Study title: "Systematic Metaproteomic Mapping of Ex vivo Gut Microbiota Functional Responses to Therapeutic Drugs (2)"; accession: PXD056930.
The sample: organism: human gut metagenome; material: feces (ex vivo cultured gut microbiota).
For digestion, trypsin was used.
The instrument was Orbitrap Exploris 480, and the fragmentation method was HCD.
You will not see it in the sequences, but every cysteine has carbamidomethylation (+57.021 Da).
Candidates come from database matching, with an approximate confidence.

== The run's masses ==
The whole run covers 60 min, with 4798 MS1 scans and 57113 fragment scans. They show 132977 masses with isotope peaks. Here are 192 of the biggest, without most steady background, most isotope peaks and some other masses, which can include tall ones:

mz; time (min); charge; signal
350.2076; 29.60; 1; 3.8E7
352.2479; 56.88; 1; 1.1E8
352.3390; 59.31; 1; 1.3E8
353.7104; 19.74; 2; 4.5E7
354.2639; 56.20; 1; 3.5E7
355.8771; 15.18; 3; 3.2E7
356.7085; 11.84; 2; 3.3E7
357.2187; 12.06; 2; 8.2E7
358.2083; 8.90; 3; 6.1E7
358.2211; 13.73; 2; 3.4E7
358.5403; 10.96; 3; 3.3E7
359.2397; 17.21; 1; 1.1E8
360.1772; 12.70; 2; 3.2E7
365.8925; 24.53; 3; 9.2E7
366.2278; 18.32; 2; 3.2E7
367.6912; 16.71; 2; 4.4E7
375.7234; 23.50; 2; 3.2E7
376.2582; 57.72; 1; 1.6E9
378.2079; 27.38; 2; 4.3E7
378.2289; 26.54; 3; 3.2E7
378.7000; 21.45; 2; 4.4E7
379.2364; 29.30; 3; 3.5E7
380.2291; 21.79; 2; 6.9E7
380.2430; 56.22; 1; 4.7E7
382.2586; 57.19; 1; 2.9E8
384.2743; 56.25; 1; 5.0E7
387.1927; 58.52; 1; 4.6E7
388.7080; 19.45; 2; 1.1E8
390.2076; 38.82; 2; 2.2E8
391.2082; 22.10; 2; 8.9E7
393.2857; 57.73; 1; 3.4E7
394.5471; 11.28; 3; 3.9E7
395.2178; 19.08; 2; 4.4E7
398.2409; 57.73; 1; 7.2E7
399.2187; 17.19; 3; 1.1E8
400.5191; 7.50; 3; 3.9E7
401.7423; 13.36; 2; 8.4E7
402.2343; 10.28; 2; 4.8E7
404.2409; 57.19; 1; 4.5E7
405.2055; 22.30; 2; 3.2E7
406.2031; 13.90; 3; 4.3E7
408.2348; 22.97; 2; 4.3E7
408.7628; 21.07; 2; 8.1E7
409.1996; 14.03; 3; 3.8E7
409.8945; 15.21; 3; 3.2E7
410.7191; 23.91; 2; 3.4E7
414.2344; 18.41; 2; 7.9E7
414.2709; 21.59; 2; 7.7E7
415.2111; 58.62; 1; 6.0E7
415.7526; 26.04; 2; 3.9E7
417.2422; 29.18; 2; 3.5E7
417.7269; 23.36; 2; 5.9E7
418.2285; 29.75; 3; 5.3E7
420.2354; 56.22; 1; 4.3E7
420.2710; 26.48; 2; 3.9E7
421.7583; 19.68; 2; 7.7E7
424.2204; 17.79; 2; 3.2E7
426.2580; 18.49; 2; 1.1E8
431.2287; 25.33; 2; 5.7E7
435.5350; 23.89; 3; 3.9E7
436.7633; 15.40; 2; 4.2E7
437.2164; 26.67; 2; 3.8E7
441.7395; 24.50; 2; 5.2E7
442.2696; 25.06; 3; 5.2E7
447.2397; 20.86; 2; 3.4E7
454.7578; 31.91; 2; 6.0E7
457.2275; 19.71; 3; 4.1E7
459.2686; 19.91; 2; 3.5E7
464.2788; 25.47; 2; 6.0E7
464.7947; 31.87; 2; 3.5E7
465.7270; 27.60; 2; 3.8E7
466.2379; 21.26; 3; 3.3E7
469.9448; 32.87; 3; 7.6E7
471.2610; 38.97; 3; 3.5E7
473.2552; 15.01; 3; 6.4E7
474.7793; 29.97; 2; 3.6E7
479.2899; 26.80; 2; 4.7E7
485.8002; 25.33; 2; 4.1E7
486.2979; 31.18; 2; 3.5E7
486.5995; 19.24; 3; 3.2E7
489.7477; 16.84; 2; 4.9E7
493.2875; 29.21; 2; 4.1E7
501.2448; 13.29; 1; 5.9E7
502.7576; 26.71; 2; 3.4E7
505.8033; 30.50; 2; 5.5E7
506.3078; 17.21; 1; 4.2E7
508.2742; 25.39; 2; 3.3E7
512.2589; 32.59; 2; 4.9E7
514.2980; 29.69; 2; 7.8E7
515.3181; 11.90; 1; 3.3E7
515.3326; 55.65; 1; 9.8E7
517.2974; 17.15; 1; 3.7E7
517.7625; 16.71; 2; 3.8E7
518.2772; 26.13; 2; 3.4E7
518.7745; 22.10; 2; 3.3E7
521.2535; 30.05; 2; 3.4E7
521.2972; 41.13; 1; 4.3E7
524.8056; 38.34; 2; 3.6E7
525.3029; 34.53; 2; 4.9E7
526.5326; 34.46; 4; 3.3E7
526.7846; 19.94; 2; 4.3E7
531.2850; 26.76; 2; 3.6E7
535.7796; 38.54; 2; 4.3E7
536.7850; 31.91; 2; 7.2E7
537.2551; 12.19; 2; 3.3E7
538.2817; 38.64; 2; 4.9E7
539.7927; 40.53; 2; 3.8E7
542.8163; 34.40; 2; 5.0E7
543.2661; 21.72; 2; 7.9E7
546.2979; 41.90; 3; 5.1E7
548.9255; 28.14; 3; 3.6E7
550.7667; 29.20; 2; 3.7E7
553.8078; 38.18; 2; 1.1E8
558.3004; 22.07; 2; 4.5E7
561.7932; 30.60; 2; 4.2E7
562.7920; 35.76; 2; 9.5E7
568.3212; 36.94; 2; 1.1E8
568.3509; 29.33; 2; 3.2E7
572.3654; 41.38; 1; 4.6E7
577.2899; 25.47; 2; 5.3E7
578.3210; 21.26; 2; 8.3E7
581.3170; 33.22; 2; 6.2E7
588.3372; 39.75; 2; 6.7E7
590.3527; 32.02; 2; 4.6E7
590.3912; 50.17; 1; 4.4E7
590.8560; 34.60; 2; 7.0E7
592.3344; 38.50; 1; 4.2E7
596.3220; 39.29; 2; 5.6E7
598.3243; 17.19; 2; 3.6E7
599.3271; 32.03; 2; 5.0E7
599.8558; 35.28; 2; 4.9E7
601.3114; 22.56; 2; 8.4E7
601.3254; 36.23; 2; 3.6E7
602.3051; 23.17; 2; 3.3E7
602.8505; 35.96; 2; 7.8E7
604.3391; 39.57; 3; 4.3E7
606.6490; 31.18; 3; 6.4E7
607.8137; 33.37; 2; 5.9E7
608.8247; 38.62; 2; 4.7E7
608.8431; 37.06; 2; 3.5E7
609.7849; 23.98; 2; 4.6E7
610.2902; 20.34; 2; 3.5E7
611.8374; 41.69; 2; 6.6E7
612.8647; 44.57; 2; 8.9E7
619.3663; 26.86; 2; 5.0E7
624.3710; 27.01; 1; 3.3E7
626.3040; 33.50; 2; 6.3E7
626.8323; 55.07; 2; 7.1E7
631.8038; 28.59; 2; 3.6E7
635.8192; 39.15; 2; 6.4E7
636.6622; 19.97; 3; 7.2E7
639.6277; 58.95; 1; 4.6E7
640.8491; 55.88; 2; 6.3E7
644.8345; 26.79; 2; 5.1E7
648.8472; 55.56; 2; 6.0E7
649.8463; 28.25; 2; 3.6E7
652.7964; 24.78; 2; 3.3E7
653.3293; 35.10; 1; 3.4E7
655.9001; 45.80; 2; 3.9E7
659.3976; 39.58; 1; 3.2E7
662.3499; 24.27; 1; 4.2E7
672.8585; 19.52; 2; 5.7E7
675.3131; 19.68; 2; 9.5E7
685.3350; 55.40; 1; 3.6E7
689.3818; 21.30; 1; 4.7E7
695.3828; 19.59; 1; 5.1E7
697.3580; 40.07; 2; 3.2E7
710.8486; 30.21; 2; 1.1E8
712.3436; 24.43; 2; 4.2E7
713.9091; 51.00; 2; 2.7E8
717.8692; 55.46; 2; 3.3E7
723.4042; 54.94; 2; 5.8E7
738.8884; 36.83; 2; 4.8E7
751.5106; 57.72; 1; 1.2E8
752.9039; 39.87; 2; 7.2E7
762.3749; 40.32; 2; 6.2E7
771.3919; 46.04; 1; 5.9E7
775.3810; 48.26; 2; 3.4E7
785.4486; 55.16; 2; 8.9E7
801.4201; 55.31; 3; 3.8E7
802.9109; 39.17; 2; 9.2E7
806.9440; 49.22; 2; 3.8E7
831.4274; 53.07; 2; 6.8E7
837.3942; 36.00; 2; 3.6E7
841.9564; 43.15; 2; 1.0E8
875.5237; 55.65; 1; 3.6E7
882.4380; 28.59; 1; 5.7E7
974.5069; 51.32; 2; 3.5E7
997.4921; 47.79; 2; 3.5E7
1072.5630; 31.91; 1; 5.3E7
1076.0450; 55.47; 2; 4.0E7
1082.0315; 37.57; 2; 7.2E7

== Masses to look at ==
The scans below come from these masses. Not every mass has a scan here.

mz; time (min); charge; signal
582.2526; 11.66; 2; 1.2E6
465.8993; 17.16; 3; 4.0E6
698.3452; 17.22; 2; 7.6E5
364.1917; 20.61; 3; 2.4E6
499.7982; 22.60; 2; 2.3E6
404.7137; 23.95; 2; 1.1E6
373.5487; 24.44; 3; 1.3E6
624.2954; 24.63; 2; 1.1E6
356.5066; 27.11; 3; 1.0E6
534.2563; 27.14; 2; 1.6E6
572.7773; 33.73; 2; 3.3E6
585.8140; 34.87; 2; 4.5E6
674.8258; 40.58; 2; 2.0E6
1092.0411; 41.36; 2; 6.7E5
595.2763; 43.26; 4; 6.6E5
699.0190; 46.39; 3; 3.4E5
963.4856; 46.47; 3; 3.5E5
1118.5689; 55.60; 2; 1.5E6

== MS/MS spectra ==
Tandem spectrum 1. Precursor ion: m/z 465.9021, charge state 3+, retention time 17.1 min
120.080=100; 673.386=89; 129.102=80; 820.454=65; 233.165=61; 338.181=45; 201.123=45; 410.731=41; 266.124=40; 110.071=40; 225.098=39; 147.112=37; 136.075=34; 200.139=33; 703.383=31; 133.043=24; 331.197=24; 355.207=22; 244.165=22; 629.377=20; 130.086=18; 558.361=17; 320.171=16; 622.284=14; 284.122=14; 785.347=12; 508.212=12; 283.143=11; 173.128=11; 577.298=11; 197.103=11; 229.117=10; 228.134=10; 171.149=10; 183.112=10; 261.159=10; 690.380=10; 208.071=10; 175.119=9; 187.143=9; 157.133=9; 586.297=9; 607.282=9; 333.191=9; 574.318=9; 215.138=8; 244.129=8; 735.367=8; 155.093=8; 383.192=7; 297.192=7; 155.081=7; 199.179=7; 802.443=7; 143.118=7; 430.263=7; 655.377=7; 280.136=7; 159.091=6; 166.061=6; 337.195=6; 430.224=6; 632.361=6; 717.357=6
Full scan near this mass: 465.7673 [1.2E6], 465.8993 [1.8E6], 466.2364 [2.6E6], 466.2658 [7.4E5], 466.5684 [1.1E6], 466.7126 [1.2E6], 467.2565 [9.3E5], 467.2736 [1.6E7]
Peak annotations:
y1-H2O	129.10
imm(H)	110.07
b2	225.10
y1	147.11
imm(C(cam))	133.04
y5	629.38
y1-NH3	130.09
b5	508.21
y10-H2O++	577.30
a2	197.10
y10++	586.30
b6	607.28
y2	333.19
imm(W)	159.09
Suggested sequence: SHPGEVCPAKWK (99%)

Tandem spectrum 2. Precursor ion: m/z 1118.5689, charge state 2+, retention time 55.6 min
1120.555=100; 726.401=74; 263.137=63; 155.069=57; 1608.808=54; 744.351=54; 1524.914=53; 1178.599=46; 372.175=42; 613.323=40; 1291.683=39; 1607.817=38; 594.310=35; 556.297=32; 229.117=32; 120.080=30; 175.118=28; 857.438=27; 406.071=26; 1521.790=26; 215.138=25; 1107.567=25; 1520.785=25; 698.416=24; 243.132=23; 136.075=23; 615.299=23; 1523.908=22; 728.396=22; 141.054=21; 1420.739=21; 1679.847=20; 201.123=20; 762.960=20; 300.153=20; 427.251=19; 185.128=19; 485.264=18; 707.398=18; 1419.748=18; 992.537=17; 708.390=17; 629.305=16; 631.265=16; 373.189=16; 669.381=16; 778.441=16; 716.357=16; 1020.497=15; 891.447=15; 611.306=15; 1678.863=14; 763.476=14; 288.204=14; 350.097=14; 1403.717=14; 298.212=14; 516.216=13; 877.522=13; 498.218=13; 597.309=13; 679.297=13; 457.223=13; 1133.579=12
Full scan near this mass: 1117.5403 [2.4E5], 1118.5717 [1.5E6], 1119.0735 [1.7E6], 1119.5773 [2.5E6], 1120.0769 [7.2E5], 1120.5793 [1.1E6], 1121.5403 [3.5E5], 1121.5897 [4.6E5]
Peak annotations:
y14 iso1	1608.81
y10	1178.60
y11	1291.68
y14	1607.82
b2	229.12
y1	175.12
y13 iso1	1521.79
y9	1107.57
y13	1520.79
imm(Y)	136.08
a2	201.12
internal LAD	300.15
y12	1419.75
y8	992.54
b6	629.31
y6	778.44
b7	716.36
b6-H2O	611.31
y15	1678.86
y2	288.20
y7	877.52
b4	457.22
Suggested sequence: LDLDTASTQLADDVYEVVLR (99%)

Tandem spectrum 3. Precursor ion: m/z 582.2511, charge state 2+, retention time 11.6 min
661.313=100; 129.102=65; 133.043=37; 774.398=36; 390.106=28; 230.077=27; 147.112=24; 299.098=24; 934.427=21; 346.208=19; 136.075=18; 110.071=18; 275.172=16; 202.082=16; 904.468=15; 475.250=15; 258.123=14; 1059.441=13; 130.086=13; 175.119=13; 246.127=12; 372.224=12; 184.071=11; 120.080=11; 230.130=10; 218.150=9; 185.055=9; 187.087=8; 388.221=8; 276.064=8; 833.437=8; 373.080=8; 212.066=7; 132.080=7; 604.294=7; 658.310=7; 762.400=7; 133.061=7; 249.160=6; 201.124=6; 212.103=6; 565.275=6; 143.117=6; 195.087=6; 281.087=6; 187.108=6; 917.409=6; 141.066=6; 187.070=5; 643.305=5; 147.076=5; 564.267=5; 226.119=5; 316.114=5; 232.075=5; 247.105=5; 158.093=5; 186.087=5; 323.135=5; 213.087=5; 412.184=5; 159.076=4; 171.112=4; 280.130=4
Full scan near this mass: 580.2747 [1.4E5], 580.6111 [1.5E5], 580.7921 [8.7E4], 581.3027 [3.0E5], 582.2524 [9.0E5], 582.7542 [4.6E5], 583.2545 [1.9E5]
Peak annotations:
y7	661.31
y1-H2O	129.10
imm(C(cam))	133.04
y8	774.40
b3	390.11
b2	230.08
y1	147.11
y9	934.43
y4	346.21
y3	275.17
a2	202.08
y5	475.25
y1-NH3	130.09
y2	218.15
internal DC	276.06
b3-NH3	373.08
b2-H2O	212.07
y6	604.29
y2-NH3	201.12
internal IG-CO	143.12
y9-NH3	917.41
internal GE	187.07
y7-H2O	643.31
internal GEE	316.11
internal GE-CO	159.08
internal IG	171.11
Suggested sequence: NDCIGEEAGAK (99%)

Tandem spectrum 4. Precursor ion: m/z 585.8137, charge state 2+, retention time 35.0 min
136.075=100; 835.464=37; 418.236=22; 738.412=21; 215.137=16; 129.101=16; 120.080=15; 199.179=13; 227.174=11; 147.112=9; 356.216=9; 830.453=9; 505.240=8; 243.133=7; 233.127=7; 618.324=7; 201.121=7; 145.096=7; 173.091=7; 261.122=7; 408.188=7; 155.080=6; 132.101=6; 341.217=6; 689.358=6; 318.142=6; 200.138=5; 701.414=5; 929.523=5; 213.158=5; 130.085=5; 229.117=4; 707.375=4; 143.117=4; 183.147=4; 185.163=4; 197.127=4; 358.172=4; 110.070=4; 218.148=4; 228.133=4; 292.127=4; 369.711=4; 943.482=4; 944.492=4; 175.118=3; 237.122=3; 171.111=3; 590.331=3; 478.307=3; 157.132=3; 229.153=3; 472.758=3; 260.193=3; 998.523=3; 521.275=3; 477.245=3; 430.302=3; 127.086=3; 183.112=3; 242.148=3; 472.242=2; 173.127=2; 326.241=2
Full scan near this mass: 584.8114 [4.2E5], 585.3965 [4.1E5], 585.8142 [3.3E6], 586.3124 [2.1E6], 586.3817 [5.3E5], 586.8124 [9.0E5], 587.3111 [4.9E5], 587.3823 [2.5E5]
Peak annotations:
imm(Y)	136.08
y7	835.46
y7++	418.24
y6	738.41
y1-H2O	129.10
imm(F)	120.08
y1	147.11
internal PPYF	505.24
internal YP-CO	233.13
internal PPYFI	618.32
y2-NH3	201.12
a2	145.10
b2	173.09
internal YP	261.12
internal PYF	408.19
b2-H2O	155.08
internal PPYFIA	689.36
b3-H2O	318.14
y2-H2O	200.14
y1-NH3	130.09
internal YPP	358.17
y2	218.15
y6++	369.71
y8	998.52
internal PYFI	521.28
Suggested sequence: ATYPPYFIAK (99%)

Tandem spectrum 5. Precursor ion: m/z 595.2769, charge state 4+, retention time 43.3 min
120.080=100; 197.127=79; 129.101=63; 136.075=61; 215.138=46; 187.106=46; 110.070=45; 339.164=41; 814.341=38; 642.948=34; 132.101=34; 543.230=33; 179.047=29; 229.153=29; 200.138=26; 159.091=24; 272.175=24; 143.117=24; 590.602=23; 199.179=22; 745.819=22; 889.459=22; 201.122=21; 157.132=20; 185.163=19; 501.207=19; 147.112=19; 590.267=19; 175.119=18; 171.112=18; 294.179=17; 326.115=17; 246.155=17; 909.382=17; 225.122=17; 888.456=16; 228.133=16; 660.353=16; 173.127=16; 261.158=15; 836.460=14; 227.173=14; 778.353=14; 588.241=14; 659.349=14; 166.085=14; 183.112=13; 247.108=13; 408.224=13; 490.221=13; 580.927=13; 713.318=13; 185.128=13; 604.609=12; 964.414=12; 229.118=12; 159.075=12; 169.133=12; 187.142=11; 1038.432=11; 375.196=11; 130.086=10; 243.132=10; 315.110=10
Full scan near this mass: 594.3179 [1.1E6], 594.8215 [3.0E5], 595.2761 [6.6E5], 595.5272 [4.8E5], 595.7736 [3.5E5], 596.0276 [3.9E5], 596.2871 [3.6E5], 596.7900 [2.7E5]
Peak annotations:
a2	197.13
imm(H)	110.07
b3	339.16
y13++	814.34
y16+++	642.95
y13+++	543.23
y12++	745.82
y1	175.12
y2	246.16
y7	909.38
b2	225.12
b8	888.46
y6	778.35
y9++	588.24
y4	490.22
y14+++	580.93
y15+++	604.61
y8	1038.43
y3	375.20
Suggested sequence: [Gln->pyro-Glu]-QLNLDAIHDTVHEMCKDEAR (99%)

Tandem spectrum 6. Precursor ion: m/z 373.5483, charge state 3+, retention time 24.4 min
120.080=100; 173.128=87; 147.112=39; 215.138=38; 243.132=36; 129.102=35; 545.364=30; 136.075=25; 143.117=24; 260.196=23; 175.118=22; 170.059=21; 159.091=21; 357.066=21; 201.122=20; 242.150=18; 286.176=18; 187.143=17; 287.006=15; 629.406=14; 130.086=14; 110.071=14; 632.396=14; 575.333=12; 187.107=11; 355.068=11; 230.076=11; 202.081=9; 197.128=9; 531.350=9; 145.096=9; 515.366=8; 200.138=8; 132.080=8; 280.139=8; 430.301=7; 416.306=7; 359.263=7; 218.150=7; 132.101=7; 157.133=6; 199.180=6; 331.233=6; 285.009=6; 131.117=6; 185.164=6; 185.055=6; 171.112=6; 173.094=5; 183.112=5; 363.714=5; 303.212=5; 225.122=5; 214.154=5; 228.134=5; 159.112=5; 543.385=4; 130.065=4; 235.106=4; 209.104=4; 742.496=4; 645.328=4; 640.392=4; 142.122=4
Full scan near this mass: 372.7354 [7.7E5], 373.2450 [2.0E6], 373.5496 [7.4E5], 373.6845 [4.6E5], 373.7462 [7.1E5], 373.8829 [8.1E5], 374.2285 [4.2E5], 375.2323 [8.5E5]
Peak annotations:
imm(F)	120.08
y1	175.12
y5	629.41
y4	515.37
y3-NH3++	200.14
y2	303.21
a2	235.11
y6	742.50
Suggested sequence: FDNLNVIKR (90%); else ISEITDSILK (5%)
The fragments do not clearly separate these candidates.

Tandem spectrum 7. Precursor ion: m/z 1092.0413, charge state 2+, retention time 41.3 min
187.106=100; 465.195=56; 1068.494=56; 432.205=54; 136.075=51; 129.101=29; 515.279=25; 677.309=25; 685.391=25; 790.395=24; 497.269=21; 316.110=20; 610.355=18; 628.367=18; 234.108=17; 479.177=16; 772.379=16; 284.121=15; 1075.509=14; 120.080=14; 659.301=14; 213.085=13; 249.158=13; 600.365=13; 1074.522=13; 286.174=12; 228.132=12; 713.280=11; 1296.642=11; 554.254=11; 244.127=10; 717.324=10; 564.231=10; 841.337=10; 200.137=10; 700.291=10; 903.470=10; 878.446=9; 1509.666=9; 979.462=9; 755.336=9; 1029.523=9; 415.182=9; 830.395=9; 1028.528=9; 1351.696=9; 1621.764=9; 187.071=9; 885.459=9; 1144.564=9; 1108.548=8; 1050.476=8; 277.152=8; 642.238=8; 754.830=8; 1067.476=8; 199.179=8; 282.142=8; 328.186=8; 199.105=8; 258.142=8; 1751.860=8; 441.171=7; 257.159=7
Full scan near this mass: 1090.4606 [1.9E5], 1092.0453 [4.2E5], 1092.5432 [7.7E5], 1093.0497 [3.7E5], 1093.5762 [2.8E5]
Peak annotations:
y2	187.11
b9	1068.49
imm(Y)	136.08
b3	316.11
b4	479.18
y3	286.17
internal GGI	228.13
b6	713.28
internal PDNGGI	554.25
b13-H2O++	717.32
b7	841.34
b14++ iso1	755.34
b15	1621.76
b2	187.07
b9-H2O	1050.48
b5	642.24
b14++	754.83
internal PDNGG	441.17
Suggested sequence: DAEYYAQKVPDNGGIYIVPA (99%)

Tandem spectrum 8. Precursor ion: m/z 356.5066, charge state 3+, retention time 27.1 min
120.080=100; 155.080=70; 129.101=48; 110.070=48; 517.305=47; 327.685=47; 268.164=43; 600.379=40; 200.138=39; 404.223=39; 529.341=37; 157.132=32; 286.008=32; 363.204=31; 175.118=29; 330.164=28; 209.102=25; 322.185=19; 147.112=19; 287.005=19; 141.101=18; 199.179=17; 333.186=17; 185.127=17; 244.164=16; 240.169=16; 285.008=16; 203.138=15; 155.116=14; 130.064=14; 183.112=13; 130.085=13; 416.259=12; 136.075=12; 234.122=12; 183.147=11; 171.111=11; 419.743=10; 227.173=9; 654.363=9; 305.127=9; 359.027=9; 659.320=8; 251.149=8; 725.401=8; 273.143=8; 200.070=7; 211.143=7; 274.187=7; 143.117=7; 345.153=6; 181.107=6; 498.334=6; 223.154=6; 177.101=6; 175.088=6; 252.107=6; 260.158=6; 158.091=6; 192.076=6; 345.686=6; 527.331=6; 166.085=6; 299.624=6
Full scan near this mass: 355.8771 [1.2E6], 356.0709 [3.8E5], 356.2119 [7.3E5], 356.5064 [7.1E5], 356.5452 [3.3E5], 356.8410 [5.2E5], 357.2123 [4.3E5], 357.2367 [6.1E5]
Peak annotations:
imm(F)	120.08
y1-H2O	129.10
imm(H)	110.07
y6++	330.16
y1	147.11
y1-NH3	130.09
a2	234.12
y6	659.32
y4++	273.14
Suggested sequence: NFFGGHNFK (90%)

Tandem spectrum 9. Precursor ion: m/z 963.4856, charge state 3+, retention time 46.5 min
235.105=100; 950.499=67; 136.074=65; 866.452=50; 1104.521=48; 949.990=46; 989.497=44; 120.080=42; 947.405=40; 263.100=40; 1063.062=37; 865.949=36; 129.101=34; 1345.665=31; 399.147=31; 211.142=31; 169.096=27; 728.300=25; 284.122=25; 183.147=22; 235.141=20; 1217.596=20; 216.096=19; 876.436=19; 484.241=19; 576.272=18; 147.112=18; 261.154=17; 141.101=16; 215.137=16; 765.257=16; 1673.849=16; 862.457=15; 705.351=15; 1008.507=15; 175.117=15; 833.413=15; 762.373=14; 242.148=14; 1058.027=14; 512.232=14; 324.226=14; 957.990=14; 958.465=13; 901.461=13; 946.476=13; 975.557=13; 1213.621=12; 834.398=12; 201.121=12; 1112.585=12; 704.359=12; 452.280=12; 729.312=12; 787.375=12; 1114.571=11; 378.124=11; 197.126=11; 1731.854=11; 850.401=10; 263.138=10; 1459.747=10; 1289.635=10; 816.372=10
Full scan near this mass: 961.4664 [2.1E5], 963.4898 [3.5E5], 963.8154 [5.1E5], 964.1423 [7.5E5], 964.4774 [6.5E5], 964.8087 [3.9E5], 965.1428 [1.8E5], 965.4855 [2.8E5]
Peak annotations:
y18++ iso1	950.50
imm(Y)	136.07
y16++ iso1	866.45
y18++	949.99
imm(F)	120.08
y16++	865.95
internal PADD	399.15
internal PAD	284.12
a2	235.14
y8	862.46
y1	175.12
y20++	1058.03
internal PADDL	512.23
y17++	901.46
y11	1213.62
y10	1112.59
y21++	1114.57
b2	263.14
Suggested sequence: YVPADDLTDPAPATTFTHLDATTVLSR (90%)

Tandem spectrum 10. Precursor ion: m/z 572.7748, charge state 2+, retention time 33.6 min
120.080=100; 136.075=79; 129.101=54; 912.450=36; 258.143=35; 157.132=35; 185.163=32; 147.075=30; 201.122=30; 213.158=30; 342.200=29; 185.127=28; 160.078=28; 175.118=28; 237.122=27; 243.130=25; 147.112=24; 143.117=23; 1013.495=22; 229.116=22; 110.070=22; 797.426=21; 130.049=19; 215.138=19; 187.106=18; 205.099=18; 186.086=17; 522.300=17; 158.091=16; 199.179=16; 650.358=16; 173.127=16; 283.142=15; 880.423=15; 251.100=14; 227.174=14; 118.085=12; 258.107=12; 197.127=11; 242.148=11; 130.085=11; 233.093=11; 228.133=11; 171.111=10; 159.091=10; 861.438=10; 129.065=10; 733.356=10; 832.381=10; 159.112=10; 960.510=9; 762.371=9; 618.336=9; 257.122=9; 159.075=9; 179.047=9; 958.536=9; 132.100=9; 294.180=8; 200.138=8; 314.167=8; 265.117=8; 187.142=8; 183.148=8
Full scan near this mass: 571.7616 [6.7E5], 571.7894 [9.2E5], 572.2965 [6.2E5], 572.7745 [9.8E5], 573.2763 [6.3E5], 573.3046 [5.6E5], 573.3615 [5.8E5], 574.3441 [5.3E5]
Peak annotations:
imm(F)	120.08
imm(Y)	136.08
y7	912.45
y1	175.12
y8	1013.50
y6	797.43
a2	205.10
y4	522.30
y1-NH3	158.09
y5	650.36
b2	233.09
Suggested sequence: MTDFQYLAR (99%)

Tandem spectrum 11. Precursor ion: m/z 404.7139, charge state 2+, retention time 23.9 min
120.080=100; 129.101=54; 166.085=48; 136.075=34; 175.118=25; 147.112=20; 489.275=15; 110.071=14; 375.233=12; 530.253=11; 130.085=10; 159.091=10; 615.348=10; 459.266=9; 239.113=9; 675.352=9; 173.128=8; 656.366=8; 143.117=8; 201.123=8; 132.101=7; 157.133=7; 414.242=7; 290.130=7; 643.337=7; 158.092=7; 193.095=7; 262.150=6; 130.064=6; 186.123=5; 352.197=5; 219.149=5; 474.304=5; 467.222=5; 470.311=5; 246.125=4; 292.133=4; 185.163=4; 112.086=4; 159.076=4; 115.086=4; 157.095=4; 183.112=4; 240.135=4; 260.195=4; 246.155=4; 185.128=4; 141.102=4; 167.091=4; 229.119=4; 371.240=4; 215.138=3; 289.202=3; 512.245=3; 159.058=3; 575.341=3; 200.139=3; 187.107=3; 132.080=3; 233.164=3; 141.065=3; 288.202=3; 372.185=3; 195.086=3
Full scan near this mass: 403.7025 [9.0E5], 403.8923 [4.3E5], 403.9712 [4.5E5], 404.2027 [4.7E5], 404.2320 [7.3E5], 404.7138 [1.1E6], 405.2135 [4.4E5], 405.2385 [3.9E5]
Peak annotations:
imm(F)	120.08
y1	166.09
b6	530.25
b7	643.34
b2-NH3	183.11
b3-NH3	240.14
y1 iso1	167.09
b6-H2O	512.25
b2	200.14
b4	372.19
Suggested sequence: KAGDTGIF (90%)

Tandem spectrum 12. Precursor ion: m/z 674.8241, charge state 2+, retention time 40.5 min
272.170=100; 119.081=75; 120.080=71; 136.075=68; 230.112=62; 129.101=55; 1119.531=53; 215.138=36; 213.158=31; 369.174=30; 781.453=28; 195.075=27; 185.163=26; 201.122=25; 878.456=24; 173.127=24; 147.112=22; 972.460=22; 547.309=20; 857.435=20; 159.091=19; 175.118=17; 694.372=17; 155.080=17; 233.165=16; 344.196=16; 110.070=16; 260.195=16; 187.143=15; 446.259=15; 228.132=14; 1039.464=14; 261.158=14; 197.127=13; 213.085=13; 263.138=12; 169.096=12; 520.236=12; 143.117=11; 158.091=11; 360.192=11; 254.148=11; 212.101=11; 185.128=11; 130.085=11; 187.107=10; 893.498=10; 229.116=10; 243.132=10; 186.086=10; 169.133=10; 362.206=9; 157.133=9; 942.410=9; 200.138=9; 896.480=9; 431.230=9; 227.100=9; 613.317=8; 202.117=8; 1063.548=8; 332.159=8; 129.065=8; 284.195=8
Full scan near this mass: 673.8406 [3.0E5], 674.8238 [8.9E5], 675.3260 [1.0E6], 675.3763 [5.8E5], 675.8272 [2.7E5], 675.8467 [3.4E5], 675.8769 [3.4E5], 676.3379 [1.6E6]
Peak annotations:
imm(F)	120.08
imm(Y)	136.08
b2	230.11
y1-H2O	129.10
y9	1119.53
y1	147.11
y8	972.46
y5	547.31
y7	857.44
y6	694.37
y2	260.20
y4	446.26
b2-NH3	213.09
b2-H2O	212.10
y1-NH3	130.09
a2	202.12
Suggested sequence: TQFDYFTGELK (99%)

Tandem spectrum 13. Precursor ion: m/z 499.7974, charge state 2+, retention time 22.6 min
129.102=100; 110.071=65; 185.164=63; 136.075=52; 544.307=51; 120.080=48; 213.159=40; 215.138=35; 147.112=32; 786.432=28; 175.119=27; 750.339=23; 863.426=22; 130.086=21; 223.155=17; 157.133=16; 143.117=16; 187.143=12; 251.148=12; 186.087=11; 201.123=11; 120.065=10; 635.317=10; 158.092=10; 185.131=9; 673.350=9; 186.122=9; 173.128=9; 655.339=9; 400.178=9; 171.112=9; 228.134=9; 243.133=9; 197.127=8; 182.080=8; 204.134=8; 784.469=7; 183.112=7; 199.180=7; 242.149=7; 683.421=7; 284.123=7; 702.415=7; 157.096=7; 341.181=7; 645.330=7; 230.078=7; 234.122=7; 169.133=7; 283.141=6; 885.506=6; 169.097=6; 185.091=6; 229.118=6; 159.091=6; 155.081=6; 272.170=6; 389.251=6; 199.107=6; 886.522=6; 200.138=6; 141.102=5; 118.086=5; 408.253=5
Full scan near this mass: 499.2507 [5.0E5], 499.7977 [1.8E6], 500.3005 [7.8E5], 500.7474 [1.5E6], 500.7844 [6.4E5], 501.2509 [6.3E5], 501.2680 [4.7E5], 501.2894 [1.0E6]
Peak annotations:
y1-H2O	129.10
a2	185.16
y6	544.31
b2	213.16
y1	147.11
y8	786.43
y1-NH3	130.09
y7	673.35
y2-H2O	186.12
y7-H2O	655.34
y2	204.13
internal PSGV	341.18
y9	885.51
Suggested sequence: IVIEPSGVGK (99%)

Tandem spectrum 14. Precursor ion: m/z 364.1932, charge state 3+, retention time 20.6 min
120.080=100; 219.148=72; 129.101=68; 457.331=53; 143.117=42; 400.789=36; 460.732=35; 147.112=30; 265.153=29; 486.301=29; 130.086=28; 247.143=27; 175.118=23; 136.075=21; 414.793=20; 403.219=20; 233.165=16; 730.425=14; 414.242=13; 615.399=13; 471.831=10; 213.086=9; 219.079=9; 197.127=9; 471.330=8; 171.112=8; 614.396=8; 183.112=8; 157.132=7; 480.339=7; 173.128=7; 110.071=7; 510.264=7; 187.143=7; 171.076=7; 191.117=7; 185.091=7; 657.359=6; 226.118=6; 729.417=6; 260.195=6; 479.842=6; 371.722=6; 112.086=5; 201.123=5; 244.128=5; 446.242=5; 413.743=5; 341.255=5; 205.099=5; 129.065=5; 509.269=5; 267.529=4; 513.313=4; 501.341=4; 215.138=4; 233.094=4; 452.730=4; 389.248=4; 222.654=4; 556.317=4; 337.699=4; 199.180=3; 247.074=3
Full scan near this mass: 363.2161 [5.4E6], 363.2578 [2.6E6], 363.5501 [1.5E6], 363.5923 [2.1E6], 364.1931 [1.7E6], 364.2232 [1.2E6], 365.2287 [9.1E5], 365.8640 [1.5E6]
Peak annotations:
a2	143.12
y7++	460.73
y1	175.12
y6++	403.22
b2	171.11
y8++	510.26
y5-NH3	657.36
imm(R-NH3)	112.09
y3++	222.65
y4-NH3	556.32
y5++	337.70
Suggested sequence: AVDMTELRR (95%)

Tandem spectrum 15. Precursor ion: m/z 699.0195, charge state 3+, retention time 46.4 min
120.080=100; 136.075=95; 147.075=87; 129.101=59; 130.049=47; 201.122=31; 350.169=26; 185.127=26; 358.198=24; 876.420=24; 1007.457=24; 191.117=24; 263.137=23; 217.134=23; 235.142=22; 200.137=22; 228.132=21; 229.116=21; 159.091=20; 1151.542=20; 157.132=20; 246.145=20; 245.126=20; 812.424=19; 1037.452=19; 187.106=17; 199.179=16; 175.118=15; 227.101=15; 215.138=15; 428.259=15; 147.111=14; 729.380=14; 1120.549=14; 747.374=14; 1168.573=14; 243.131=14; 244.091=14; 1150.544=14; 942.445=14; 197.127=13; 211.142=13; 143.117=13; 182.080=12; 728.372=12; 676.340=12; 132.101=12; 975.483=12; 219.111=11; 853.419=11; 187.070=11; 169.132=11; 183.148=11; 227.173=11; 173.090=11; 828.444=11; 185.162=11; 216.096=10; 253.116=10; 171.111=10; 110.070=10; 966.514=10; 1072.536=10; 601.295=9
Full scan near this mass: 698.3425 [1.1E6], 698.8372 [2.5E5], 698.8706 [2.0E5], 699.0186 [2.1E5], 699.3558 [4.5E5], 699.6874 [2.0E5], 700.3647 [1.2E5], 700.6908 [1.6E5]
Peak annotations: none
Suggested sequence: not identified

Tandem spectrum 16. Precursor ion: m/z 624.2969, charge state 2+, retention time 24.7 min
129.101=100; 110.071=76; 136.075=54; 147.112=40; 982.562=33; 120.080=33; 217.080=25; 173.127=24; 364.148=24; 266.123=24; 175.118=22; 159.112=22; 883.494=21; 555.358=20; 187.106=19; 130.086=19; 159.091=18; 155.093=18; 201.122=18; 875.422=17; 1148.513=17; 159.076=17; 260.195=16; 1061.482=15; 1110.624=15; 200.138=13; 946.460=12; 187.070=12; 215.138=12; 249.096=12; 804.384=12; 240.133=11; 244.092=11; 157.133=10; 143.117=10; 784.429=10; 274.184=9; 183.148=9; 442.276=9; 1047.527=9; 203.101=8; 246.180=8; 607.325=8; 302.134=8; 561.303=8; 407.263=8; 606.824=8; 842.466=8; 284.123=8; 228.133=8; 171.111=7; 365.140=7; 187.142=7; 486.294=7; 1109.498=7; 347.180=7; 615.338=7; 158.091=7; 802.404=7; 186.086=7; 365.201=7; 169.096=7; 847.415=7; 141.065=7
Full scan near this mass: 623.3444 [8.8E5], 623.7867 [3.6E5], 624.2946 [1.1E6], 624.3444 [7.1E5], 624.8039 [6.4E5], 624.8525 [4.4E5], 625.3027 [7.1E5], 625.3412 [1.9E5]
Peak annotations:
y1-H2O	129.10
y1	147.11
a2	159.11
b2	187.11
y1-NH3	130.09
imm(W)	159.09
y7	875.42
y10	1148.51
y9	1061.48
y8	946.46
y6	804.38
y2	246.18
b3	302.13
y4	561.30
b3-H2O	284.12
b2-H2O	169.10
Suggested sequence: VSDAANEWEVK (99%)
Probable second peptide in the scan: HQVVNDLPLGR (2+, m/z 624.35): y1 175.12, b2 266.12, y4 442.28, y5 555.36, y7 784.43, y8 883.49, y9 982.56, y10 1110.62

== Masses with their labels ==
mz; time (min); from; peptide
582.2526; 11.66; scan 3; NDCIGEEAGAK
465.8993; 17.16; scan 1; SHPGEVCPAKWK
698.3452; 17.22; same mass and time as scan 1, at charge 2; SHPGEVCPAKWK
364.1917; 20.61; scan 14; AVDMTELRR
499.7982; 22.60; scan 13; IVIEPSGVGK
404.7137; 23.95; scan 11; KAGDTGIF
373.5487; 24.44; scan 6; FDNLNVIKR
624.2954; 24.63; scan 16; VSDAANEWEVK
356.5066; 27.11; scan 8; NFFGGHNFK
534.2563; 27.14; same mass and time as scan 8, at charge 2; NFFGGHNFK
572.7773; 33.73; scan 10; MTDFQYLAR
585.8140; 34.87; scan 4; ATYPPYFIAK
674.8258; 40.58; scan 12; TQFDYFTGELK
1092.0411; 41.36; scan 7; DAEYYAQKVPDNGGIYIVPA
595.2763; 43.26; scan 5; [Gln->pyro-Glu]-QLNLDAIHDTVHEMCKDEAR
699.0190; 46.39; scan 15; unknown
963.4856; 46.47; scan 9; YVPADDLTDPAPATTFTHLDATTVLSR
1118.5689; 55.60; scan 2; LDLDTASTQLADDVYEVVLR